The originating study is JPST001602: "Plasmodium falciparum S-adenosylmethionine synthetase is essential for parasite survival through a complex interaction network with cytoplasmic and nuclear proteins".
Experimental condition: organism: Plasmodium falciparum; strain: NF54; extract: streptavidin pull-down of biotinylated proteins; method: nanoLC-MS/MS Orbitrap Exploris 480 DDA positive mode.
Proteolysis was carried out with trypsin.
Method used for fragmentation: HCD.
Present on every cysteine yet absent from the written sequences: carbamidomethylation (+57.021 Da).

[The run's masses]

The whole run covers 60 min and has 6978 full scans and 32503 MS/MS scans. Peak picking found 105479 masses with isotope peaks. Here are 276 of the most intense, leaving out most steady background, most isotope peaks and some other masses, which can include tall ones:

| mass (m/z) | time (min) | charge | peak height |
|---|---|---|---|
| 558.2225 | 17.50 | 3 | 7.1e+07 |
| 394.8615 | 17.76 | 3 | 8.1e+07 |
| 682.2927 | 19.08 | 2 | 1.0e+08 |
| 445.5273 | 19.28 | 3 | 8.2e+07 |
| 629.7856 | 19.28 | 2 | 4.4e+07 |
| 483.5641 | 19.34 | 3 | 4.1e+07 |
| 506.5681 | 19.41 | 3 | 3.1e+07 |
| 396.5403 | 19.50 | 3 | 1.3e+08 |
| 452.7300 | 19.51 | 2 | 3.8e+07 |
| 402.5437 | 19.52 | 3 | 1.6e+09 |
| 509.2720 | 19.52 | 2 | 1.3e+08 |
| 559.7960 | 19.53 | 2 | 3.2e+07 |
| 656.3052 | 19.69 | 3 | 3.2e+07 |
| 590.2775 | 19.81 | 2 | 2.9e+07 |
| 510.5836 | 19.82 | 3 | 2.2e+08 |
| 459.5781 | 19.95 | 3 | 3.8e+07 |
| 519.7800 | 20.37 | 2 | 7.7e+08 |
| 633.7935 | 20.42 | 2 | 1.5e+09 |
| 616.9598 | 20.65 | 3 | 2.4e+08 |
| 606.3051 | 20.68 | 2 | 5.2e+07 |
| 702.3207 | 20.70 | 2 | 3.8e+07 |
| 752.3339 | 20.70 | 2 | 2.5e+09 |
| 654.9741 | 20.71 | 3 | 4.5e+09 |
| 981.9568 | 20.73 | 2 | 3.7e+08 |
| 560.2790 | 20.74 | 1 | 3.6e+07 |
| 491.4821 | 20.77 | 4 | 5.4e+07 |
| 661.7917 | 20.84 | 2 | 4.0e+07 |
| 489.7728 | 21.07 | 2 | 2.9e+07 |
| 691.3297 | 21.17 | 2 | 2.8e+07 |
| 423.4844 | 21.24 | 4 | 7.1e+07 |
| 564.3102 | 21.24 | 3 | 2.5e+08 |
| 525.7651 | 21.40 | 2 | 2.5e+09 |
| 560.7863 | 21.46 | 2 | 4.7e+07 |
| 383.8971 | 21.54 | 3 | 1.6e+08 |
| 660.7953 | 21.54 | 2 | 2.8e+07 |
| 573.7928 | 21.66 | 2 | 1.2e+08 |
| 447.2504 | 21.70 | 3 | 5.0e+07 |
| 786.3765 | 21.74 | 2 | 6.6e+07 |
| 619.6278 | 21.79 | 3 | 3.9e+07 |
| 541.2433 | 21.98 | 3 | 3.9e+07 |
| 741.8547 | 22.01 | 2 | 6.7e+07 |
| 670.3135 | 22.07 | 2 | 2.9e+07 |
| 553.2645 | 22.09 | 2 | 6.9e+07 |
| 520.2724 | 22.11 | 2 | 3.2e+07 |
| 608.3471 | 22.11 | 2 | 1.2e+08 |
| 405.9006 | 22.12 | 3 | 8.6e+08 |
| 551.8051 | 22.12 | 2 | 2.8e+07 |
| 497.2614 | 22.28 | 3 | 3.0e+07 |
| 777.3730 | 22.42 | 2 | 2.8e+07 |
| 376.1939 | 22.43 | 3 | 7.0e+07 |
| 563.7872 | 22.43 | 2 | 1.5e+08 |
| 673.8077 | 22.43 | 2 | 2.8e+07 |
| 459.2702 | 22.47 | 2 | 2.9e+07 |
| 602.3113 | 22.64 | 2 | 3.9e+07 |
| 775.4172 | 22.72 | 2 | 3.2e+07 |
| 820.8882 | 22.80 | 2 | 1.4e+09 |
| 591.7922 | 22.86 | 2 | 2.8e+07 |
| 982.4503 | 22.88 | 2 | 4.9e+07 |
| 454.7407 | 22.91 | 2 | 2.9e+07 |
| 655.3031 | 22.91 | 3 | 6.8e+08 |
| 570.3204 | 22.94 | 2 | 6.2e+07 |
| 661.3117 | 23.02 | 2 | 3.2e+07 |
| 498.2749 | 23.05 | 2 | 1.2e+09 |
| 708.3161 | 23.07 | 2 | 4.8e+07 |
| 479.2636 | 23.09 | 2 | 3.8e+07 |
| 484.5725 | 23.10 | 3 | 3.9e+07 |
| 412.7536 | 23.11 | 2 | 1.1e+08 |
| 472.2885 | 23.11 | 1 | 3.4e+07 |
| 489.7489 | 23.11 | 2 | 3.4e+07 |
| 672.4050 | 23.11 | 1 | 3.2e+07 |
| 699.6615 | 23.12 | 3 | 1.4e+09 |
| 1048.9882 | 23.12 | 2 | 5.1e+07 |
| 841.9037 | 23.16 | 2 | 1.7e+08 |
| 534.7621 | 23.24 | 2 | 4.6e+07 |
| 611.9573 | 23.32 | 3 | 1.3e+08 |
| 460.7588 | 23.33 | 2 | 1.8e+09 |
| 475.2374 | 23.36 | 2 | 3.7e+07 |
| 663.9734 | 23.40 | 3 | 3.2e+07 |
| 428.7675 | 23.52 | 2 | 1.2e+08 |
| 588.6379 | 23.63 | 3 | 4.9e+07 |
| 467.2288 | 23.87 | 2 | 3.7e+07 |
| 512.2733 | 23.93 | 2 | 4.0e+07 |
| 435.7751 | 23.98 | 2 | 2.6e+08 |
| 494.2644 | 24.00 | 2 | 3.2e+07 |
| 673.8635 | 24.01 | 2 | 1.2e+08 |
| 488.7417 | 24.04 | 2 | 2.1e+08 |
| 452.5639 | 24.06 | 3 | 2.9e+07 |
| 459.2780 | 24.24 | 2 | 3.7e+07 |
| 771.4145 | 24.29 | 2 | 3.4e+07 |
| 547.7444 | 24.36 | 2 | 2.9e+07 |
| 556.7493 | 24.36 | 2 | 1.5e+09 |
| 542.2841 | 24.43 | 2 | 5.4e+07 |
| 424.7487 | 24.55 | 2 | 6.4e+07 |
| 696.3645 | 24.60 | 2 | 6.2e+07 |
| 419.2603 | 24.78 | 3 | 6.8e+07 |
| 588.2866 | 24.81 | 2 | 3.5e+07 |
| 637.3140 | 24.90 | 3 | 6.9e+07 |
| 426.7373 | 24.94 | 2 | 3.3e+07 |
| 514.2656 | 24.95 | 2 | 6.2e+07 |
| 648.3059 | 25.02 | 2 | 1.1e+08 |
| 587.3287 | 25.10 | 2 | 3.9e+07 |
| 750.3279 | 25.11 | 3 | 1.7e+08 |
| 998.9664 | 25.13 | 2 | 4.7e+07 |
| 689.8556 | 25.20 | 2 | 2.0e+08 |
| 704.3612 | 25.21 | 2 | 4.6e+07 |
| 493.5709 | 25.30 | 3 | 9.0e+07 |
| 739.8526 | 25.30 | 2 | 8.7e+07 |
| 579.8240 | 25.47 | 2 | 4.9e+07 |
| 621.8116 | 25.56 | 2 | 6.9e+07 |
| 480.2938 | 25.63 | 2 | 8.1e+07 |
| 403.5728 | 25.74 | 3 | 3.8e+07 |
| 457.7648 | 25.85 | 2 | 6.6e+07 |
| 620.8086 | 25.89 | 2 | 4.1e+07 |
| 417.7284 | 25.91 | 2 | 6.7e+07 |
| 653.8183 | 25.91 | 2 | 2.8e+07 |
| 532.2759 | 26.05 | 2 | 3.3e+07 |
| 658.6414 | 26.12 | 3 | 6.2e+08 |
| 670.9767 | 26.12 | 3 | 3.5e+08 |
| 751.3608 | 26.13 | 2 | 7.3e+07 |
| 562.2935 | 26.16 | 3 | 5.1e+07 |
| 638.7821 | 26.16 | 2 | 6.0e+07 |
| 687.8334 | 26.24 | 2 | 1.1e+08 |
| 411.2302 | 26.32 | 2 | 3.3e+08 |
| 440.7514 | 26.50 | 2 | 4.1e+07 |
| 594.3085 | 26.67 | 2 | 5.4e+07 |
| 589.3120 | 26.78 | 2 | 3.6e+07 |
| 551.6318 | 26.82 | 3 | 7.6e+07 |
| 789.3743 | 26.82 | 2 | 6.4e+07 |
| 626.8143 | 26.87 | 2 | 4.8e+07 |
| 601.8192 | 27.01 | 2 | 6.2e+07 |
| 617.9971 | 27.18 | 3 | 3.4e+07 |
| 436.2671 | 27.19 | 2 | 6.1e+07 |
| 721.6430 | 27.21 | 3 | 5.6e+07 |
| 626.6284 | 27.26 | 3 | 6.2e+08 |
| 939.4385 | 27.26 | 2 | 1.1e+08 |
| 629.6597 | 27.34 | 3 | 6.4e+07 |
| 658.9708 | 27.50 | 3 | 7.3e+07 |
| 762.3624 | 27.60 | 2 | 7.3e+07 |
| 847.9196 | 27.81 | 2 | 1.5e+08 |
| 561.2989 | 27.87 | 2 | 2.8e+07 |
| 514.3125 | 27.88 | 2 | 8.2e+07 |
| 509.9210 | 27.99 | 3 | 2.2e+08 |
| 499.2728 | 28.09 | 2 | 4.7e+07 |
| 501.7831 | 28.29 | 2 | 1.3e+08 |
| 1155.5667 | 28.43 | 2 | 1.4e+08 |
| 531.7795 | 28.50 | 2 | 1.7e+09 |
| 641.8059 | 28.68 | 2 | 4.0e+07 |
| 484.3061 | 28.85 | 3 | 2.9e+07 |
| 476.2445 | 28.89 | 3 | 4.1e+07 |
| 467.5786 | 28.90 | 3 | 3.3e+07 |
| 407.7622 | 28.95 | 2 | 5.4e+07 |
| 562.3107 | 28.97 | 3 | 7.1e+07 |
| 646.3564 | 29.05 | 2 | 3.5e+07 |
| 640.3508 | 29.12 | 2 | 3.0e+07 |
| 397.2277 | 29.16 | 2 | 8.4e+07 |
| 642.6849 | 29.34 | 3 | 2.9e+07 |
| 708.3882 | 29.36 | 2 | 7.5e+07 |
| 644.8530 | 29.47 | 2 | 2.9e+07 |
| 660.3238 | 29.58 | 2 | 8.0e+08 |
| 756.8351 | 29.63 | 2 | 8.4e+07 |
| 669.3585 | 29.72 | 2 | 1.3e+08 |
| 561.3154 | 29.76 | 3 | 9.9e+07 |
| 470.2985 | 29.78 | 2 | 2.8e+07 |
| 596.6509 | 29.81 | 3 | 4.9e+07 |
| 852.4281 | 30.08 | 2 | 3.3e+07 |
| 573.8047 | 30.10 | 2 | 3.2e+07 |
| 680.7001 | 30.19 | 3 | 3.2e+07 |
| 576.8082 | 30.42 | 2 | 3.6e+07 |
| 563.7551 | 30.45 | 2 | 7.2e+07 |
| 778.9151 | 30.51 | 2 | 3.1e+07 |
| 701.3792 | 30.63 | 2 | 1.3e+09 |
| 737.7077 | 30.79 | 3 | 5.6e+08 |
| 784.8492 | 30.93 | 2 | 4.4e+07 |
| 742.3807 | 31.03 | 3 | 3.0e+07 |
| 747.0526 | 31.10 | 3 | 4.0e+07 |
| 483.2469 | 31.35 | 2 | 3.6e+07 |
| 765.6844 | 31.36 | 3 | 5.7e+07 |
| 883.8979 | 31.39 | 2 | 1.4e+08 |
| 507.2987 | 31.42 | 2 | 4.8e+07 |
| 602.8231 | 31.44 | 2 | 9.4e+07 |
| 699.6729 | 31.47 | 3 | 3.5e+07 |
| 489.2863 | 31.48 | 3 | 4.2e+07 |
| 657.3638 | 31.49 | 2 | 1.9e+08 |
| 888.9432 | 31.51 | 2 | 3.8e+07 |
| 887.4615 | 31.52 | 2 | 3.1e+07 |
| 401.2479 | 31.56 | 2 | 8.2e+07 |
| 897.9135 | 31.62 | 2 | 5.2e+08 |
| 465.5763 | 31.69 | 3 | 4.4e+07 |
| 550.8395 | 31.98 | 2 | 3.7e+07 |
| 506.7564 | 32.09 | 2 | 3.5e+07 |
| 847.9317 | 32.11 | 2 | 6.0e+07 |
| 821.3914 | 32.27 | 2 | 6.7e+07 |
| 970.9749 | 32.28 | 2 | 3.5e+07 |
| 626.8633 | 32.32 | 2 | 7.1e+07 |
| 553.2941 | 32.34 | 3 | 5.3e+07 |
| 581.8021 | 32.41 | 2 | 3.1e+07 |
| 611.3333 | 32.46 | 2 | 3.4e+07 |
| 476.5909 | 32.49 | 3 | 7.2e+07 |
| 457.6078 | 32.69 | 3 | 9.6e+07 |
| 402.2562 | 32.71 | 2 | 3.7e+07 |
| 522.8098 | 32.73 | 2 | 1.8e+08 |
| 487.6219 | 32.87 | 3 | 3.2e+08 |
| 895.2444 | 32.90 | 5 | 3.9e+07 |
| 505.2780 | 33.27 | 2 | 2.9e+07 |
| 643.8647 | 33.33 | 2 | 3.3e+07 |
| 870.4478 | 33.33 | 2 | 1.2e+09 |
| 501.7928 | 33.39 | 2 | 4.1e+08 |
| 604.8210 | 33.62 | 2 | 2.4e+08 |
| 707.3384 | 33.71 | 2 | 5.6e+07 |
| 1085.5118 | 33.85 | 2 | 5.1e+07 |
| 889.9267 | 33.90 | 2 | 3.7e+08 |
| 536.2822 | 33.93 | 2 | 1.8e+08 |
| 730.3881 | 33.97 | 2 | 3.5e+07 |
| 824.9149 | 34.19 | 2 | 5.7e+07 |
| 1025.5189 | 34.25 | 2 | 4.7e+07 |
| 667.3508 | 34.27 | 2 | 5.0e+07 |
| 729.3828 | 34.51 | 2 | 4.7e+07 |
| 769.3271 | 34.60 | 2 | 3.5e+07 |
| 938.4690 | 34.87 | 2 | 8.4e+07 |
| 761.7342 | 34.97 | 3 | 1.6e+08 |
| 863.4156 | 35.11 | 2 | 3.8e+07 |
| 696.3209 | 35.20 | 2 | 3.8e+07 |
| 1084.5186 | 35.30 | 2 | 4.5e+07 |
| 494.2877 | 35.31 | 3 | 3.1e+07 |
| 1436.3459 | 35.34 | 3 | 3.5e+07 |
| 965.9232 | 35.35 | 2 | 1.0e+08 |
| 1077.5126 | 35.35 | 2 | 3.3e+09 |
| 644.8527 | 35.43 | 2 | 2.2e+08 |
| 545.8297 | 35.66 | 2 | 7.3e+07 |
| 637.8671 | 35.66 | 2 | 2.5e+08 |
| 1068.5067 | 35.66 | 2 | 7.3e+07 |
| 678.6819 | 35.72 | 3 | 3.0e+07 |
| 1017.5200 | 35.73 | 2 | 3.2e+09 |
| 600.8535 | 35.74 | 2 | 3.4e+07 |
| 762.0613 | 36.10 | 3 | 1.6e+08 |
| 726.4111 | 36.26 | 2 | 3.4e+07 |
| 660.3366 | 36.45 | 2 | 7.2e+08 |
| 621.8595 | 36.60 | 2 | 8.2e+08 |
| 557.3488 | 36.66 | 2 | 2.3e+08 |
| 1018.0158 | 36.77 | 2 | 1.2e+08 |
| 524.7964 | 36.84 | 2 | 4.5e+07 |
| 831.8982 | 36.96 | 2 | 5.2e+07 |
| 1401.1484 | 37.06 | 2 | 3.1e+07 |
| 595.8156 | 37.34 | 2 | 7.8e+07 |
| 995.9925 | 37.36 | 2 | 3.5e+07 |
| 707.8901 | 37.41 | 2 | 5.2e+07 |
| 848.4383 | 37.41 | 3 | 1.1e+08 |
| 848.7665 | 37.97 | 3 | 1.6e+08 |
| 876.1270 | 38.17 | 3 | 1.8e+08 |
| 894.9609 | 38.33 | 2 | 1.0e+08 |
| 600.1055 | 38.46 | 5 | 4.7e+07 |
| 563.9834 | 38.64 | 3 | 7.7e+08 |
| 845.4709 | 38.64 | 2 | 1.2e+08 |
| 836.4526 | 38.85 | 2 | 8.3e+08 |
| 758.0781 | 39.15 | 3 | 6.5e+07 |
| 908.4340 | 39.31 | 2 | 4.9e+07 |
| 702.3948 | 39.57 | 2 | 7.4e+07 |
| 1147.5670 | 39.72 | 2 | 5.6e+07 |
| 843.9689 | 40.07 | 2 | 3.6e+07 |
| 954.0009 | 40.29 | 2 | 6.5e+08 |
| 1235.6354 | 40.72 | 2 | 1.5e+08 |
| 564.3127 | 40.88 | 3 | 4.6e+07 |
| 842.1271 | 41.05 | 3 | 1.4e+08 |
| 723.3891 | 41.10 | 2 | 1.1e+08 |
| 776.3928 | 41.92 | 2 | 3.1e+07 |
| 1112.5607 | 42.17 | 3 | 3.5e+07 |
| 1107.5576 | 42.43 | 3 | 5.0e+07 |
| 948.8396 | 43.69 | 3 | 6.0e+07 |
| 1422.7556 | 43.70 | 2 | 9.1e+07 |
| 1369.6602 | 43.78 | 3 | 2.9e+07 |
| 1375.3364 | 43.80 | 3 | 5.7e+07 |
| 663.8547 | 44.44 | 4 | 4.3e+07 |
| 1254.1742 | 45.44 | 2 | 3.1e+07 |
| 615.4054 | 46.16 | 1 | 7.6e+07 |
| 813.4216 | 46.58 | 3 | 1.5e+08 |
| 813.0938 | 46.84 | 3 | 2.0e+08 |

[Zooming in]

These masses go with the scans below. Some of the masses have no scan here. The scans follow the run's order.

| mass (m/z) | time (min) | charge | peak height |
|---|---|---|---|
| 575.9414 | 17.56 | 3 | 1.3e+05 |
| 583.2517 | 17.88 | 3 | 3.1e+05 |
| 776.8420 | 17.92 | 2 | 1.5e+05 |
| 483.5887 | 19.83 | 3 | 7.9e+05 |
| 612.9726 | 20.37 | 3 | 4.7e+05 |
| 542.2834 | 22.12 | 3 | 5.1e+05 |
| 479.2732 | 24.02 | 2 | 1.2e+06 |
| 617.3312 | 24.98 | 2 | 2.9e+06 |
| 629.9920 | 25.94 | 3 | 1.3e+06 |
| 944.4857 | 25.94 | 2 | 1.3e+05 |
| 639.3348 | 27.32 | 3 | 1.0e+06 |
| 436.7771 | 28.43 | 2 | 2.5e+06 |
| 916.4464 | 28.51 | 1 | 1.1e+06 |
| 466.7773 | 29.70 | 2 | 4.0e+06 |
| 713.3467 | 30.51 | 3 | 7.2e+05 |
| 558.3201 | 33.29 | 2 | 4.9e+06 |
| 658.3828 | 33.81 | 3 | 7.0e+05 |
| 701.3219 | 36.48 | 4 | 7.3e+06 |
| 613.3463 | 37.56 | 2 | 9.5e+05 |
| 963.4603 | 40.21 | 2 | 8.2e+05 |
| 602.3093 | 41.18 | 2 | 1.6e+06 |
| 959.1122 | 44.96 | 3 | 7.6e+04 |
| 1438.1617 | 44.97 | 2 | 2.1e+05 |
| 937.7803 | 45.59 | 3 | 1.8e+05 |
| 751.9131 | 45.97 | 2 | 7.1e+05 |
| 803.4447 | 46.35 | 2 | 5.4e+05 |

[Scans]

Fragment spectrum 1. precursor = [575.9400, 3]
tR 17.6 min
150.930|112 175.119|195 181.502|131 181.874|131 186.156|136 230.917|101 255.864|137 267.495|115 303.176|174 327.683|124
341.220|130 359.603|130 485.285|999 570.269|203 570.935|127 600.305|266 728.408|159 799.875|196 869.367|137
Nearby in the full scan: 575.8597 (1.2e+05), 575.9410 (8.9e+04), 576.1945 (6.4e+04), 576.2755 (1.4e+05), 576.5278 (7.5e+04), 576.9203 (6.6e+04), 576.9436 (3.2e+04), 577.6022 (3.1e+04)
Proposed sequence: KDEEGFYEKDPNVR (confidence 90%)
Assigned peaks:
175.12  y1
485.29  y4
570.27  parent-17(3+)
600.31  y5
728.41  y6
869.37  b7

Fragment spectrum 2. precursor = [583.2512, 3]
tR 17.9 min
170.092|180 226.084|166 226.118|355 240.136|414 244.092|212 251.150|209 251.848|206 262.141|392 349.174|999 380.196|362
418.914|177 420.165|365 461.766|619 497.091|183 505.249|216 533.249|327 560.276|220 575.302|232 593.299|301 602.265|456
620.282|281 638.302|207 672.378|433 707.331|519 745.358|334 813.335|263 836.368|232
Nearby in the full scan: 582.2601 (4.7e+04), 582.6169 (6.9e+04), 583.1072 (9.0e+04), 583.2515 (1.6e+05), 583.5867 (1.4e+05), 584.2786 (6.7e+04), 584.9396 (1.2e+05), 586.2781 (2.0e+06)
Proposed sequence: EGNHISCNENMISDK (confidence 90%)
Assigned peaks:
226.08  int. NE-18
244.09  int. NE
251.15  int. HI
262.14  y2
349.17  y3
420.17  b4-18
533.25  b5-18
593.30  y5
620.28  b6-18
638.30  b6
707.33  y6
836.37  y7

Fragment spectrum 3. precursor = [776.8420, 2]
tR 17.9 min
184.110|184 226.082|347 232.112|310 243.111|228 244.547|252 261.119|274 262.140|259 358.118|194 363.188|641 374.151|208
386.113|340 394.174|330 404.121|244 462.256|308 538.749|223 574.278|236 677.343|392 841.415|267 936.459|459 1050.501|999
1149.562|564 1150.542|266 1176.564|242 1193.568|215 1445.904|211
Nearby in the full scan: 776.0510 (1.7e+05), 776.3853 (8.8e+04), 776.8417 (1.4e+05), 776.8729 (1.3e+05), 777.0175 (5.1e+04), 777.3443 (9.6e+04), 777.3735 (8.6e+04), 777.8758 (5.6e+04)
Proposed sequence: ENCVNCVNTVTDK (confidence 99%)
Assigned peaks:
226.08  b2-18
262.14  y2
363.19  y3
374.15  int. NCV
386.11  b3-18
404.12  b3
462.26  y4
677.34  y6
936.46  y8
1050.50  y9
1149.56  y10

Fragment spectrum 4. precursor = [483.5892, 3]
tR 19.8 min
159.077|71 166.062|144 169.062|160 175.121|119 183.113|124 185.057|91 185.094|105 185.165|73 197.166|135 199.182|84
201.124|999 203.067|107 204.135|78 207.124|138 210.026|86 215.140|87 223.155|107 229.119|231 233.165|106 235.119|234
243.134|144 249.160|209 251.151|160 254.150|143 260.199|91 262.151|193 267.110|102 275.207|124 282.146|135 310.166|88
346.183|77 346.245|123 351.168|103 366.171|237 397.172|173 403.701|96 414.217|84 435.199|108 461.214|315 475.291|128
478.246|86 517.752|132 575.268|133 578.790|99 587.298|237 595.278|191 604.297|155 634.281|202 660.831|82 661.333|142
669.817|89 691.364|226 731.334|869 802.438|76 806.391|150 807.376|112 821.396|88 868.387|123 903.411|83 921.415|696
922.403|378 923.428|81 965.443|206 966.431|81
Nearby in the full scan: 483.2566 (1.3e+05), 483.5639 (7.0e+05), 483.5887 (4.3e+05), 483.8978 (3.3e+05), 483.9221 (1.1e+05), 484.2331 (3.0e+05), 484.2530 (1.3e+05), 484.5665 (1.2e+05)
Proposed sequence: KIELPHPNEESR (confidence 99%)
Assigned peaks:
175.12  y1
262.15  y2
366.17  y6(2+)
595.28  y10-18(2+)
604.30  y10(2+)
634.28  y5
660.83  y11(2+)
731.33  y6
868.39  y7
965.44  y8
Further peaks fit a co-eluting peptide: EGLDIDDSEEAKK (3+), giving y2 275.21, y3 346.25, y4 475.29, y6 691.36, y7 806.39, y8 921.42

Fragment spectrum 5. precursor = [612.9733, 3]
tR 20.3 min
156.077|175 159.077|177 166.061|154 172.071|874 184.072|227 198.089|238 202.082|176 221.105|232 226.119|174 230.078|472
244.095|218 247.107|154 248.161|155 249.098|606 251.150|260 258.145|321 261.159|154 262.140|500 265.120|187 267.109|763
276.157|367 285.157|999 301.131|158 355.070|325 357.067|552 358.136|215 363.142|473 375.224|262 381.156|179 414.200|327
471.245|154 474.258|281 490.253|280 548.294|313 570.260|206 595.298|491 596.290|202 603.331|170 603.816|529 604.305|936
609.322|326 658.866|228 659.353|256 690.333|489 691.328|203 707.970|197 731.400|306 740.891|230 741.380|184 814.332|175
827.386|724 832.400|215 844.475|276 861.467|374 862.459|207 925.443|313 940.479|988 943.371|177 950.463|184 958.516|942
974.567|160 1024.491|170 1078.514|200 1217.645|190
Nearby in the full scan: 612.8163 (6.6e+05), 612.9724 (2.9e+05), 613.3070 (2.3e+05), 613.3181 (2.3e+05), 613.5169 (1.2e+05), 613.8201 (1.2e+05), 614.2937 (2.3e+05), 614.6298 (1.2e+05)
Proposed sequence: NDQYVNEIHNNHLVK (confidence 90%)
Assigned peaks:
202.08  a2
230.08  b2
358.14  b3
609.32  y10(2+)
658.87  y11(2+)
861.47  y7
974.57  y8
1217.65  y10
Further peaks fit a co-eluting peptide: EHNLQIDVEK (2+), giving b2 267.11, y2 276.16, y3 375.22, b3 381.16, y4 490.25, y6 731.40, y7 844.48, b9 1078.51

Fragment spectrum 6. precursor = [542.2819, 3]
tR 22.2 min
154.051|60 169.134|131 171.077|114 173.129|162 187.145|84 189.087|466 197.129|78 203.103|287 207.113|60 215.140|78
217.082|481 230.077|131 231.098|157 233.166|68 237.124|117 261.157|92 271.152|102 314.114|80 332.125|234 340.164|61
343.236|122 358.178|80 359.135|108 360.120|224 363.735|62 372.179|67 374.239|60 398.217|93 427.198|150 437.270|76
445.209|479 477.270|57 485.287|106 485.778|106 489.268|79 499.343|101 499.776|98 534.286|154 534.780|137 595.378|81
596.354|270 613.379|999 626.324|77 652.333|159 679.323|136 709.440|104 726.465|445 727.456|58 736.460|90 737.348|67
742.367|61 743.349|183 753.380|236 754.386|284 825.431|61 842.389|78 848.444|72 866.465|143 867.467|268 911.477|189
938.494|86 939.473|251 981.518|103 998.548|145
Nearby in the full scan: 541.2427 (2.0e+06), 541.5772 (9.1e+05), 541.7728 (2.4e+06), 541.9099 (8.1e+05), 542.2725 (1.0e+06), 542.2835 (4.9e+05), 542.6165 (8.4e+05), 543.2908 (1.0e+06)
Proposed sequence: TEATLQNLQDIHNK (confidence 99%)
Assigned peaks:
203.10  a2
231.10  b2
261.16  y2
398.22  y3
626.32  y5
737.35  y6-17
753.38  y13-18(2+)
754.39  y6
867.47  y7
981.52  y8

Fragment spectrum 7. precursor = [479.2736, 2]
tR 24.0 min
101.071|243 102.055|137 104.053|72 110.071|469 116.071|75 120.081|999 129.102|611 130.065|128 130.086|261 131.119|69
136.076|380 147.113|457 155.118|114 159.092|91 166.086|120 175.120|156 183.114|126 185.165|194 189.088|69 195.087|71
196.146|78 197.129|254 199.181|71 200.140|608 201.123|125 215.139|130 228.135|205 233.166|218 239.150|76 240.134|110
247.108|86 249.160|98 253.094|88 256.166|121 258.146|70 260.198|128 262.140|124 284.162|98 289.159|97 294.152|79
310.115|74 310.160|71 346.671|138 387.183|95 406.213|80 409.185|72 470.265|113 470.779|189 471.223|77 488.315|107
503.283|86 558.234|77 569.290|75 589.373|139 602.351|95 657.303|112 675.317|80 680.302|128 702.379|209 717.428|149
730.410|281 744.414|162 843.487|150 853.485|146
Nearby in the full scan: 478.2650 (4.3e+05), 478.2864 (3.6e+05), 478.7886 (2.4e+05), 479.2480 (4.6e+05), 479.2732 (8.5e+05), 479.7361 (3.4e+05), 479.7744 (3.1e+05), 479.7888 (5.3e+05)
Proposed sequence: NININEIK (confidence 75%)
Assigned peaks:
102.06  imm. E
129.10  y1-18
130.09  y1-17
147.11  y1
200.14  a2
228.14  b2
260.20  y2
470.27  parent-18(2+)
471.22  int. NINE
503.28  y4
730.41  y6
843.49  y7

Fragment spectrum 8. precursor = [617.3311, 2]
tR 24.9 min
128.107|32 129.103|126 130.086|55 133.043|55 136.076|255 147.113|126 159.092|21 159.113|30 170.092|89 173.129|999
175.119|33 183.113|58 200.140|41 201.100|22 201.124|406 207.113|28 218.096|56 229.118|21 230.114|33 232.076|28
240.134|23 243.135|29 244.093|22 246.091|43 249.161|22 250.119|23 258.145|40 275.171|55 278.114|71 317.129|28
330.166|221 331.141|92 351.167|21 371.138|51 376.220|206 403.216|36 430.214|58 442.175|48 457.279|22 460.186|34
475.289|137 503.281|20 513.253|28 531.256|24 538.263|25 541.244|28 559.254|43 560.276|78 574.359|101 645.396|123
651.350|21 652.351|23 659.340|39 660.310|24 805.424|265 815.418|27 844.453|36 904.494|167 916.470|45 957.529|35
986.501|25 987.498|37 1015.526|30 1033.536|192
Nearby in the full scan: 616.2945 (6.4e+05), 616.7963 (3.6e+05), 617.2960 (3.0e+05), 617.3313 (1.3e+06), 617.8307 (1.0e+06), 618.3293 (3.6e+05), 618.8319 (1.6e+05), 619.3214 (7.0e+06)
Proposed sequence: SIEVCAVVTQK (confidence 99%)
Assigned peaks:
129.10  y1-18
130.09  y1-17
133.04  imm. C(cam)
147.11  y1
173.13  a2
183.11  b2-18
201.12  b2
229.12  int. EV
230.11  int. TQ
232.08  int. CA
243.14  int. IE
258.15  y2-17
275.17  y2
330.17  b3
331.14  int. VCA
376.22  y3
403.22  y7(2+)
430.21  int. VCAV
457.28  y4-18
460.19  int. EVCA
475.29  y4
574.36  y5
645.40  y6
660.31  b6
805.42  y7
904.49  y8
1015.53  y9-18
1033.54  y9

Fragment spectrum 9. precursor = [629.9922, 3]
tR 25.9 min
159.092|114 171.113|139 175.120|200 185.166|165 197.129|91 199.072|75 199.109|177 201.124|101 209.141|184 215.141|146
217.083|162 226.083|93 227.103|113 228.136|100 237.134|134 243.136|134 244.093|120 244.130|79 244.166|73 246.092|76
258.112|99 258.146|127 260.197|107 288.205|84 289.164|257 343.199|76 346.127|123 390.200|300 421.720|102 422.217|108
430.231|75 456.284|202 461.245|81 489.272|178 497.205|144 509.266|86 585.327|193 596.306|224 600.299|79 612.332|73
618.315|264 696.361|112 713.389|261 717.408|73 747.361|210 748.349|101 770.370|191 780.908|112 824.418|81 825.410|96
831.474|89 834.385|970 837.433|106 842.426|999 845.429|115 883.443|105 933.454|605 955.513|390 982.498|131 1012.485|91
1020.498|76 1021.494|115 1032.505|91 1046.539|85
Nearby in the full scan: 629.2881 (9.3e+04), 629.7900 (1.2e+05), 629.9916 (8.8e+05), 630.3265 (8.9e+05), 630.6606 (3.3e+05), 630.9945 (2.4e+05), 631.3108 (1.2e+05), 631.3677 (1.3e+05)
Proposed sequence: KDVIEQEIVSEEVNEK (confidence 99%)
Assigned peaks:
199.07  int. SE-18
215.14  int. IE-28
217.08  int. SE
226.08  int. NE-18
227.10  b2-17
243.14  int. IE
244.09  int. NE
244.13  b2
258.11  int. EQ
258.15  y2-18
343.20  b3
346.13  int. SEE
390.20  y3
421.72  b7(2+)
456.28  b4
489.27  y4
585.33  b5
600.30  y5-18
618.32  y5
696.36  b6-17
713.39  b6
747.36  y6
824.42  b7-18
825.41  b7-17
834.39  y7
842.43  b7
933.45  y8
955.51  b8
1046.54  y9

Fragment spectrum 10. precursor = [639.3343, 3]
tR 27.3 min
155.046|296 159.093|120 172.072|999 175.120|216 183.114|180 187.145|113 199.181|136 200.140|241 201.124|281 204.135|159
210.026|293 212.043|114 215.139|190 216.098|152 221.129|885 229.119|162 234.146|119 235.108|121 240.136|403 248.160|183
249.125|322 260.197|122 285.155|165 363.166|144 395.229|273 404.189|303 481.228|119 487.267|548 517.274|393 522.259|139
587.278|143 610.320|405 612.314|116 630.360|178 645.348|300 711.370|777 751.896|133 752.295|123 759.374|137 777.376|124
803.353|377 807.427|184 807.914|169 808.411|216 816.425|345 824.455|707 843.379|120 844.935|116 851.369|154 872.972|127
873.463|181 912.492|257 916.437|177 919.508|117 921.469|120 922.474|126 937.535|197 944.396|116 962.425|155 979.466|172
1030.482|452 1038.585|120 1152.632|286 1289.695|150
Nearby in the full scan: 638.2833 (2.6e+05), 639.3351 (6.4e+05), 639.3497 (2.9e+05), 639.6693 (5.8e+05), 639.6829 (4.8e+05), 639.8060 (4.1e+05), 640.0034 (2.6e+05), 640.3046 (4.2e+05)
Proposed sequence: GNIENVHNTILTSQFTK (confidence 99%)
Assigned peaks:
155.05  b2-17
172.07  b2
187.15  int. TI-28
215.14  int. TI
216.10  int. NT
221.13  int. FT-28
248.16  y2
249.13  int. FT
285.16  b3
363.17  int. SQF
395.23  y3
481.23  b9-18(2+)
610.32  y5
645.35  y11(2+)
711.37  y6
751.90  y13(2+)
807.43  y7-17
807.91  y14-17(2+)
808.41  y14-17(2+) iso1
816.43  y14(2+)
824.46  y7
872.97  y15(2+)
921.47  y16-17(2+)
937.54  y8
962.43  b9-17
979.47  b9
1038.59  y9
1152.63  y10
1289.70  y11

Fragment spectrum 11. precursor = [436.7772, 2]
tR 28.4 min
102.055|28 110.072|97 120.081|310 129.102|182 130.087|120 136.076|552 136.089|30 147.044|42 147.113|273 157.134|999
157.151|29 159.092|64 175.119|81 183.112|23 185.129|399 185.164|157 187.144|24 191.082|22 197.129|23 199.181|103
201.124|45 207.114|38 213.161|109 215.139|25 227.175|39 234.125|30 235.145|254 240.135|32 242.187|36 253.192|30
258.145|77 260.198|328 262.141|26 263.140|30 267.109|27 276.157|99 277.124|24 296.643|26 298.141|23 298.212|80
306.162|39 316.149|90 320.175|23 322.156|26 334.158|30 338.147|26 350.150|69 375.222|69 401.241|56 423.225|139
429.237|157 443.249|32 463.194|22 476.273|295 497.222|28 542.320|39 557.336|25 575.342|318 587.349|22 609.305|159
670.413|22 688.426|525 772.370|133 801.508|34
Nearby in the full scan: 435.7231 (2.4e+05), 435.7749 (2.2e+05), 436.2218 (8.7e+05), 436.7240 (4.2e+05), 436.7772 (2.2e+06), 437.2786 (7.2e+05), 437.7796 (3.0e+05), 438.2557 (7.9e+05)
Proposed sequence: ALLVTDIK (confidence 99%)
Assigned peaks:
129.10  y1-18
130.09  y1-17
147.11  y1
157.13  a2
183.11  int. VT-18
185.13  b2
185.16  int. LV-28
199.18  int. LL-28
201.12  int. VT
213.16  int. LV
227.18  int. LL
242.19  y2-18
260.20  y2
298.14  int. VTD-18
298.21  b3
316.15  int. VTD
375.22  y3
429.24  int. LVTD
476.27  y4
557.34  y5-18
575.34  y5
670.41  y6-18
688.43  y6
801.51  y7

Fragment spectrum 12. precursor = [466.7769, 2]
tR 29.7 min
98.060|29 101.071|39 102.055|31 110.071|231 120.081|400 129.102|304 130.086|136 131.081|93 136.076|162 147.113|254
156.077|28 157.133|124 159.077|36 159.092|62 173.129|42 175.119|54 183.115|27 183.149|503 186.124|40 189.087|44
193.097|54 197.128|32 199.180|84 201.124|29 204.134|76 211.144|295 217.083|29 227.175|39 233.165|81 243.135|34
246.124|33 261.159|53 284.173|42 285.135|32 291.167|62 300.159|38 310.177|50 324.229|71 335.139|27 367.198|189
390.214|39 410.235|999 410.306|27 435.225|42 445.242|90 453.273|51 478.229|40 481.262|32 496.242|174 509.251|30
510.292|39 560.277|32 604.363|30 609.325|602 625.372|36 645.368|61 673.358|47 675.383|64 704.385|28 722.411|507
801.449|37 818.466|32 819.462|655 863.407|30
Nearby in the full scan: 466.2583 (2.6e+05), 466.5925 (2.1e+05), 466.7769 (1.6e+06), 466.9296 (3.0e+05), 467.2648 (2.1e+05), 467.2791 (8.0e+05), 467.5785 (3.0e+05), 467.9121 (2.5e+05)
Proposed sequence: IPLLEGYK (confidence 99%)
Assigned peaks:
102.06  imm. E
129.10  y1-18
130.09  y1-17
136.08  imm. Y
147.11  y1
183.15  a2
199.18  int. LL-28
211.14  b2
227.18  int. LL
243.14  int. LE
310.18  y2
324.23  b3
367.20  y3
410.24  y7(2+)
453.27  int. PLLE
478.23  y4-18
496.24  y4
510.29  int. PLLEG
609.33  y5
673.36  int. PLLEGY
722.41  y6
801.45  y7-18
819.46  y7

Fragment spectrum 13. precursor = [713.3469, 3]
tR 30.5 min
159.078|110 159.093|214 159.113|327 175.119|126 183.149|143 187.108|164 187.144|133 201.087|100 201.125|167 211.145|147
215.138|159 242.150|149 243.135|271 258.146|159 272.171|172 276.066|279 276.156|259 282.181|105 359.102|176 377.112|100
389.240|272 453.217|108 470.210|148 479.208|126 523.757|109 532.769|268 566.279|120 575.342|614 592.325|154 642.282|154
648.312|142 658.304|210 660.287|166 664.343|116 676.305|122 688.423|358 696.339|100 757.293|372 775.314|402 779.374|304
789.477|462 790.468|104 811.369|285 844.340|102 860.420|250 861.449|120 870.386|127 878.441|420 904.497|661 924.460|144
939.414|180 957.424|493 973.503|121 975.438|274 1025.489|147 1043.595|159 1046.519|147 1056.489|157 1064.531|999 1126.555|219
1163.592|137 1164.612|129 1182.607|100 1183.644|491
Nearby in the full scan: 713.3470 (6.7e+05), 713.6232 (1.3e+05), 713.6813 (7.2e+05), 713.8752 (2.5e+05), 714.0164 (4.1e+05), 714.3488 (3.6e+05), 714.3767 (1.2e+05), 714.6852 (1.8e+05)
Proposed sequence: ETDKADDISVCDTISVIEK (confidence 99%)
Assigned peaks:
159.11  int. SV-28
187.11  int. SV
187.14  int. TI-28
201.13  int. IS
215.14  int. TI
243.14  int. IE
258.15  y2-18
276.07  int. CD
276.16  y2
359.10  int. CDT-18
377.11  int. CDT
389.24  y3
479.21  b9-18(2+)
523.76  y9-18(2+)
532.77  y9(2+)
575.34  y5
642.28  b6-18
660.29  b6
688.42  y6
757.29  b7-18
775.31  b7
789.48  y7
870.39  b8-18
904.50  y8
957.42  b9-18
975.44  b9
1046.52  y9-18
1056.49  b10-18
1064.53  y9
1163.59  y10

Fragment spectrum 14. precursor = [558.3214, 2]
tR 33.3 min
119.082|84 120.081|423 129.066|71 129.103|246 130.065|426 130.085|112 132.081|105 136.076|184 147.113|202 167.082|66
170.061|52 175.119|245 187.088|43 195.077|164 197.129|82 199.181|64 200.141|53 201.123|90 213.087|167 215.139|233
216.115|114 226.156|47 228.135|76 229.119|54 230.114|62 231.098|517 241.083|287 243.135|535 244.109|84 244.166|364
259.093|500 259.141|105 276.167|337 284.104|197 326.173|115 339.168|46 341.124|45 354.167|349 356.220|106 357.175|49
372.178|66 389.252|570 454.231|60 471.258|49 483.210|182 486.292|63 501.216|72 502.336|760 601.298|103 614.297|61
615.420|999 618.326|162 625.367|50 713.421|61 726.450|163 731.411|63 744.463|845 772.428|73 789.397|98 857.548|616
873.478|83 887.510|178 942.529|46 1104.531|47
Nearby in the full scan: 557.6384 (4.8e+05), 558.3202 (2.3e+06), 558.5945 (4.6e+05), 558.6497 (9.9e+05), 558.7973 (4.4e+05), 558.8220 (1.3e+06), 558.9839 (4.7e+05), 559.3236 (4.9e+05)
Proposed sequence: EELELLITR (confidence 99%)
Assigned peaks:
175.12  y1
197.13  int. IT-18
215.14  int. IT
231.10  a2
241.08  b2-18
243.14  int. EL
259.09  b2
259.14  y2-17
276.17  y2
354.17  b3-18
356.22  int. LEL
372.18  b3
389.25  y3
483.21  b4-18
501.22  b4
502.34  y4
615.42  y5
726.45  y6-18
744.46  y6
857.55  y7

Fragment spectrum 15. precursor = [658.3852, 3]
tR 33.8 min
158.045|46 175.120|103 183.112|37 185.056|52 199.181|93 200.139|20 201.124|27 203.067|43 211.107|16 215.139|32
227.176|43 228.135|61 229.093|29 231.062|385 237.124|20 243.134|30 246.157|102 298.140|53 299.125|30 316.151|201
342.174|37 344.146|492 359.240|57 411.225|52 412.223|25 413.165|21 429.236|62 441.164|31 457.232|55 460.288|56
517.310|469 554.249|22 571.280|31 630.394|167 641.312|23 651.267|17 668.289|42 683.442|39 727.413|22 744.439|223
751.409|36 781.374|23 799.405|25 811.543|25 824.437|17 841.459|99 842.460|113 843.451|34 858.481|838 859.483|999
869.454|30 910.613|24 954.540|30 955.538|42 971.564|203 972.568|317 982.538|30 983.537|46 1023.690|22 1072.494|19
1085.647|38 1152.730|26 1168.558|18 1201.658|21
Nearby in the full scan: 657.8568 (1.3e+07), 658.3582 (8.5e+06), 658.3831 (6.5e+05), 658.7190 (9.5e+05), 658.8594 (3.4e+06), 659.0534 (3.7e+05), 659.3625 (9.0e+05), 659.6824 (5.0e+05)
Proposed sequence: LNTYESIELVKPVVLQK (confidence 90%)
Assigned peaks:
200.14  a2
211.11  b2-17
228.14  b2
683.44  y6
811.54  y7
841.46  b15-17(2+)
910.61  y8
1023.69  y9
1152.73  y10

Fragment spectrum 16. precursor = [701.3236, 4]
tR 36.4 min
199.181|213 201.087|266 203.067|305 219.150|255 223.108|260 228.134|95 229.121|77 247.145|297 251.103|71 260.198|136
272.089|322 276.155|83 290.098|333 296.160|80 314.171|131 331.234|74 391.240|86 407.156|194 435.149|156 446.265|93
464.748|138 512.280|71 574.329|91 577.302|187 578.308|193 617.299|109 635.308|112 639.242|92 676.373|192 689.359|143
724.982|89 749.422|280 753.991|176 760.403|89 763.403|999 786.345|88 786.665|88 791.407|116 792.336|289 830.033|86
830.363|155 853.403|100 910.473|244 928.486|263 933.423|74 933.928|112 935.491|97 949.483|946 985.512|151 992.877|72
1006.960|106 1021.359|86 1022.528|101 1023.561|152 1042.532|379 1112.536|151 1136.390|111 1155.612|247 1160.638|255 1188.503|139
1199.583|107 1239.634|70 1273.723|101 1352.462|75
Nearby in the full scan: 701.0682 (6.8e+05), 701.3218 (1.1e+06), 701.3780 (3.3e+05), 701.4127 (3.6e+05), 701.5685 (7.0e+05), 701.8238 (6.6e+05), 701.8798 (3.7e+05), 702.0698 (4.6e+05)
Proposed sequence: EALLDSCFCHDVDSELFKEDMLK with an M+1 precursor (confidence 99%)
Assigned peaks:
201.09  b2
260.20  y2
296.16  b3-18
314.17  b3
391.24  y3
512.28  y8(2+)
617.30  y5-18
635.31  y5
724.98  y17(3+)
753.99  y18(3+)
763.40  y6
792.34  y19(3+)
830.03  y20(3+)
830.36  y20(3+) iso1
853.40  y14(2+)
910.47  y7
933.42  y15(2+)
933.93  y15(2+) iso1
1006.96  y16(2+)
1023.56  y8
1239.63  y10

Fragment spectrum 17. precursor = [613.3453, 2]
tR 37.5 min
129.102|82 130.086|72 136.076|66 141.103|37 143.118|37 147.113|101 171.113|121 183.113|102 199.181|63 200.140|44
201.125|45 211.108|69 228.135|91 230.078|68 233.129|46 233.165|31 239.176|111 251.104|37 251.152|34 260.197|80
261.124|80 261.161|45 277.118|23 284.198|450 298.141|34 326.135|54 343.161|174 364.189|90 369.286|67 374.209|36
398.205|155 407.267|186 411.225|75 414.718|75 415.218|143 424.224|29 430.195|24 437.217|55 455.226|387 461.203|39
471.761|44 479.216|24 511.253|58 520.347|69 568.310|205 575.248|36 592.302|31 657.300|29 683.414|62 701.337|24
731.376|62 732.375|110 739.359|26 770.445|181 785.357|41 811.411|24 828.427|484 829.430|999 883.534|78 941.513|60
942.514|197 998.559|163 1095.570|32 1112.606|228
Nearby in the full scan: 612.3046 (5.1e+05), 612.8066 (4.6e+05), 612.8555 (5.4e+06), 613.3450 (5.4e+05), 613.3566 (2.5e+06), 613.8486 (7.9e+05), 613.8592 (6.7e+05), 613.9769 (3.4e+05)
Proposed sequence: INDLSYIFLK (confidence 99%)
Assigned peaks:
129.10  y1-18
130.09  y1-17
136.08  imm. Y
147.11  y1
200.14  a2
211.11  b2-17
228.14  b2
260.20  y2
326.14  b3-17
343.16  b3
364.19  int. LSY
407.27  y3
424.22  int. YIF
430.20  int. NDLS
479.22  int. DLSY
511.25  int. SYIF
520.35  y4
683.41  y5
770.45  y6
883.53  y7
998.56  y8
1095.57  y9-17
1112.61  y9

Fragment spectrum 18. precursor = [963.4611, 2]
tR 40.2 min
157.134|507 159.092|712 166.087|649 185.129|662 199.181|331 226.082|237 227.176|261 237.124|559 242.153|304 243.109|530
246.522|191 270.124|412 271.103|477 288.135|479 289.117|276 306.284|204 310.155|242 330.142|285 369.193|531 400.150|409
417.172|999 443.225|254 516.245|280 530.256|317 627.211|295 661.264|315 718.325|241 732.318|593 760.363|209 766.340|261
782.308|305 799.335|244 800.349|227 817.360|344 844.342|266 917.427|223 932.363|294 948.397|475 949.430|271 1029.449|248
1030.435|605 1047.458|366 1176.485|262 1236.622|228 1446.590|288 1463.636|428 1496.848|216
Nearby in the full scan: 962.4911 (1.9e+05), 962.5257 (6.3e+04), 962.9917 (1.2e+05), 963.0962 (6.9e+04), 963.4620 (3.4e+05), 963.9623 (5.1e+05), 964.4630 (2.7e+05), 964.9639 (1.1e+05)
Proposed sequence: WTVDNNSMVSSNQIIAF (confidence 90%)
Assigned peaks:
159.09  imm. W
166.09  y1
237.12  y2
270.12  b2-18
271.10  int. SSN-18
288.14  b2
289.12  int. SSN
330.14  int. SNQ
369.19  b3-18
417.17  int. SSNQ
443.23  int. SNQI
799.34  b7-18
817.36  b7
948.40  b8
1029.45  b9-18
1030.44  b9-17
1047.46  b9
1446.59  b13-17
1463.64  b13

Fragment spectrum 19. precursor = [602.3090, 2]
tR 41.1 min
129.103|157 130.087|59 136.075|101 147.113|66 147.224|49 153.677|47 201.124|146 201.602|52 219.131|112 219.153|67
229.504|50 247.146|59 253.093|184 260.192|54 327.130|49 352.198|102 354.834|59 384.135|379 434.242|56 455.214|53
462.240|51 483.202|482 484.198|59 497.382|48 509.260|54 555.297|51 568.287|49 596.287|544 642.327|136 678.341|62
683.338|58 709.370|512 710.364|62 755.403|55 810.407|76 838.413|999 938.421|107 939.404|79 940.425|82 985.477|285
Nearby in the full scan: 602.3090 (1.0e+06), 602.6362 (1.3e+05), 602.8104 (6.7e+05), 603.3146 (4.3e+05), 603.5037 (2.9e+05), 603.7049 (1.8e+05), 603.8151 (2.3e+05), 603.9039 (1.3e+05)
Proposed sequence: unidentified

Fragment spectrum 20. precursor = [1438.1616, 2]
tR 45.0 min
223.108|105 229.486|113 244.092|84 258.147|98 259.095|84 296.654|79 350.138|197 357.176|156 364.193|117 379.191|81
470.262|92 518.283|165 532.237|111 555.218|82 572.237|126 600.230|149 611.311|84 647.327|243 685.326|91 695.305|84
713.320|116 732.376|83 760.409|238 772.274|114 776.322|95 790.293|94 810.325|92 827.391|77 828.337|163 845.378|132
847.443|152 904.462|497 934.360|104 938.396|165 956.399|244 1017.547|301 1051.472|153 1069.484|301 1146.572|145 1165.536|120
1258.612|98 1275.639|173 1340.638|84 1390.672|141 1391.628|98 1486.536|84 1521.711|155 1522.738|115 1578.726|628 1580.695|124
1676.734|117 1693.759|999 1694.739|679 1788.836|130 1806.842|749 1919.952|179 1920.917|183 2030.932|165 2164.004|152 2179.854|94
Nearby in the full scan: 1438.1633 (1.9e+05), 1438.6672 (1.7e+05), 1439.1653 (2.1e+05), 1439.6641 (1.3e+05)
Proposed sequence: YGESYLDQILN[Deamidated]GMDEELGSLEELEK (confidence 99%)
Assigned peaks:
244.09  int. DQ
258.15  y2-18
259.10  int. EE
350.14  b3
357.18  int. LDQ
470.26  int. LDQI
518.28  y4
572.24  a5
600.23  b5
647.33  y5
695.31  b6-18
713.32  b6
760.41  y6
810.33  b7-18
828.34  b7
847.44  y7
904.46  y8
938.40  b8-18
956.40  b8
1017.55  y9
1051.47  b9-18
1069.48  b9
1146.57  y10
1165.54  b10-17
1258.61  y11-17
1275.64  y11
1390.67  y12
1521.71  y13
1578.73  y14
1676.73  y15-17
1693.76  y15
1788.84  y16-18
1806.84  y16
1919.95  y17
2030.93  y18-17

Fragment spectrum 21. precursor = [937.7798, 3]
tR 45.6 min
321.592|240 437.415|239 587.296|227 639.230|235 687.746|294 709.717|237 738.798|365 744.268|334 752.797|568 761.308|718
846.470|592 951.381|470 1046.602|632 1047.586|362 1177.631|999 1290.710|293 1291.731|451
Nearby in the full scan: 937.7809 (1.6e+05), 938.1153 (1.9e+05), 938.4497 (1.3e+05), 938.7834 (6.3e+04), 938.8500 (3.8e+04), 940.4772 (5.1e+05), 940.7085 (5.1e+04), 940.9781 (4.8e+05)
Proposed sequence: NQHNNDNNNNDNLIMSILNIDMIK (confidence 60%)
Assigned peaks:
639.23  b11-17(2+)
752.80  b13-17(2+)
761.31  b13(2+)
846.47  y7
951.38  b8
1046.60  y9
1177.63  y10
1290.71  y11

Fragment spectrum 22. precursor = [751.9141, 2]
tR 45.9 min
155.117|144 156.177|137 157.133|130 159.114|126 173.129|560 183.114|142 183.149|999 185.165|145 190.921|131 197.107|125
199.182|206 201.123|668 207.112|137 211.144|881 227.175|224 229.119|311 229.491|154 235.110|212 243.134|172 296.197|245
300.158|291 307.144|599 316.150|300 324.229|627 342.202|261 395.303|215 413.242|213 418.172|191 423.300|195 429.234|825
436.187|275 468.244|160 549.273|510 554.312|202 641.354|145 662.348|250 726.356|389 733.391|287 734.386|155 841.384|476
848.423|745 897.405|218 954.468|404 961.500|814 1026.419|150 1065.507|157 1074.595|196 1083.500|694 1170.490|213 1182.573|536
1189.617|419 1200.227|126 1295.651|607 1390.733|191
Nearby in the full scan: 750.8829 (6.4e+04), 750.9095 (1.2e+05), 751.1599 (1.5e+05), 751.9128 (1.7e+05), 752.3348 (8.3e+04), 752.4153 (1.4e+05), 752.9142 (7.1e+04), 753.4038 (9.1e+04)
Proposed sequence: LSLDIIDAIIECK (confidence 99%)
Assigned peaks:
173.13  a2
183.11  b2-18
201.12  b2
296.20  b3-18
300.16  int. IDA
307.14  y2
316.15  int. SLD
342.20  int. LDI
413.24  int. IIDA
418.17  y3-18
429.23  b4
436.19  y3
549.27  y4
662.35  y5
733.39  y6
848.42  y7
961.50  y8
1074.60  y9
1189.62  y10

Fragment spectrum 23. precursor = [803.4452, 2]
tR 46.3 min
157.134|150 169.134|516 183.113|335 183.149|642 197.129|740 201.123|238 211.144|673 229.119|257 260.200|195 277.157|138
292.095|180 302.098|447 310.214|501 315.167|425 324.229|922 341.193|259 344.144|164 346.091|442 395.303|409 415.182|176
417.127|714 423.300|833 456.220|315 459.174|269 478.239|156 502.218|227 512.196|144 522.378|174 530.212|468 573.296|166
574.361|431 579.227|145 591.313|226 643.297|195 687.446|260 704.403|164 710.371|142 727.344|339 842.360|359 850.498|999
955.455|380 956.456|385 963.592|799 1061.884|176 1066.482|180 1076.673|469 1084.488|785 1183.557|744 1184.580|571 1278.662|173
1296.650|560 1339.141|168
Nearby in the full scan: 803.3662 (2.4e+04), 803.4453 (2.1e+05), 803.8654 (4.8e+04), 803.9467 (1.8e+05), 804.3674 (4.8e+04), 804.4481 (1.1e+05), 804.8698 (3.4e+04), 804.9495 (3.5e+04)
Proposed sequence: LDDDALIYISNLIK (confidence 99%)
Assigned peaks:
201.12  a2
229.12  b2
260.20  y2
302.10  int. DDA
315.17  int. ISN
344.14  b3
346.09  int. DDD
415.18  int. DDAL
417.13  int. DDDA
459.17  b4
502.22  a5
512.20  b5-18
530.21  b5
574.36  y5
643.30  b6
687.45  y6
850.50  y7
963.59  y8
1076.67  y9

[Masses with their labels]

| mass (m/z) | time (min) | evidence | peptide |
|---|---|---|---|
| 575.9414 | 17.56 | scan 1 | KDEEGFYEKDPNVR |
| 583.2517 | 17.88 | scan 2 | EGNHISCNENMISDK |
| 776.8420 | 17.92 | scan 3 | ENCVNCVNTVTDK |
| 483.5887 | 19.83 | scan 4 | KIELPHPNEESR |
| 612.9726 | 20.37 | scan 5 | NDQYVNEIHNNHLVK |
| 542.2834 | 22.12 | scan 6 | TEATLQNLQDIHNK |
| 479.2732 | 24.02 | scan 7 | NININEIK (uncertain) |
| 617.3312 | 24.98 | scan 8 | SIEVCAVVTQK |
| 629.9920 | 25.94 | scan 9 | KDVIEQEIVSEEVNEK |
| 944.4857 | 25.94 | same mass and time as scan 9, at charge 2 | KDVIEQEIVSEEVNEK |
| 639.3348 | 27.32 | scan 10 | GNIENVHNTILTSQFTK |
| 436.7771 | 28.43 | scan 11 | ALLVTDIK |
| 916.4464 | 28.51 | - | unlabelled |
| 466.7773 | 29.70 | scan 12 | IPLLEGYK |
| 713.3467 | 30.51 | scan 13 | ETDKADDISVCDTISVIEK |
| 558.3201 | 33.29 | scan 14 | EELELLITR |
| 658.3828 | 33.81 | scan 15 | LNTYESIELVKPVVLQK |
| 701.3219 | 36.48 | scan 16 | EALLDSCFCHDVDSELFKEDMLK with an M+1 precursor |
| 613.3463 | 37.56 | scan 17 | INDLSYIFLK |
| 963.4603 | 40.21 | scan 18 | WTVDNNSMVSSNQIIAF |
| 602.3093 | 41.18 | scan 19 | unlabelled |
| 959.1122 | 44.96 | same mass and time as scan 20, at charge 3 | YGESYLDQILN[Deamidated]GMDEELGSLEELEK |
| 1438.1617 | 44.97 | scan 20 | YGESYLDQILN[Deamidated]GMDEELGSLEELEK |
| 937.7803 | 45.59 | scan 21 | NQHNNDNNNNDNLIMSILNIDMIK (uncertain) |
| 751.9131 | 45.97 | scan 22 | LSLDIIDAIIECK |
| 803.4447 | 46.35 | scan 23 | LDDDALIYISNLIK |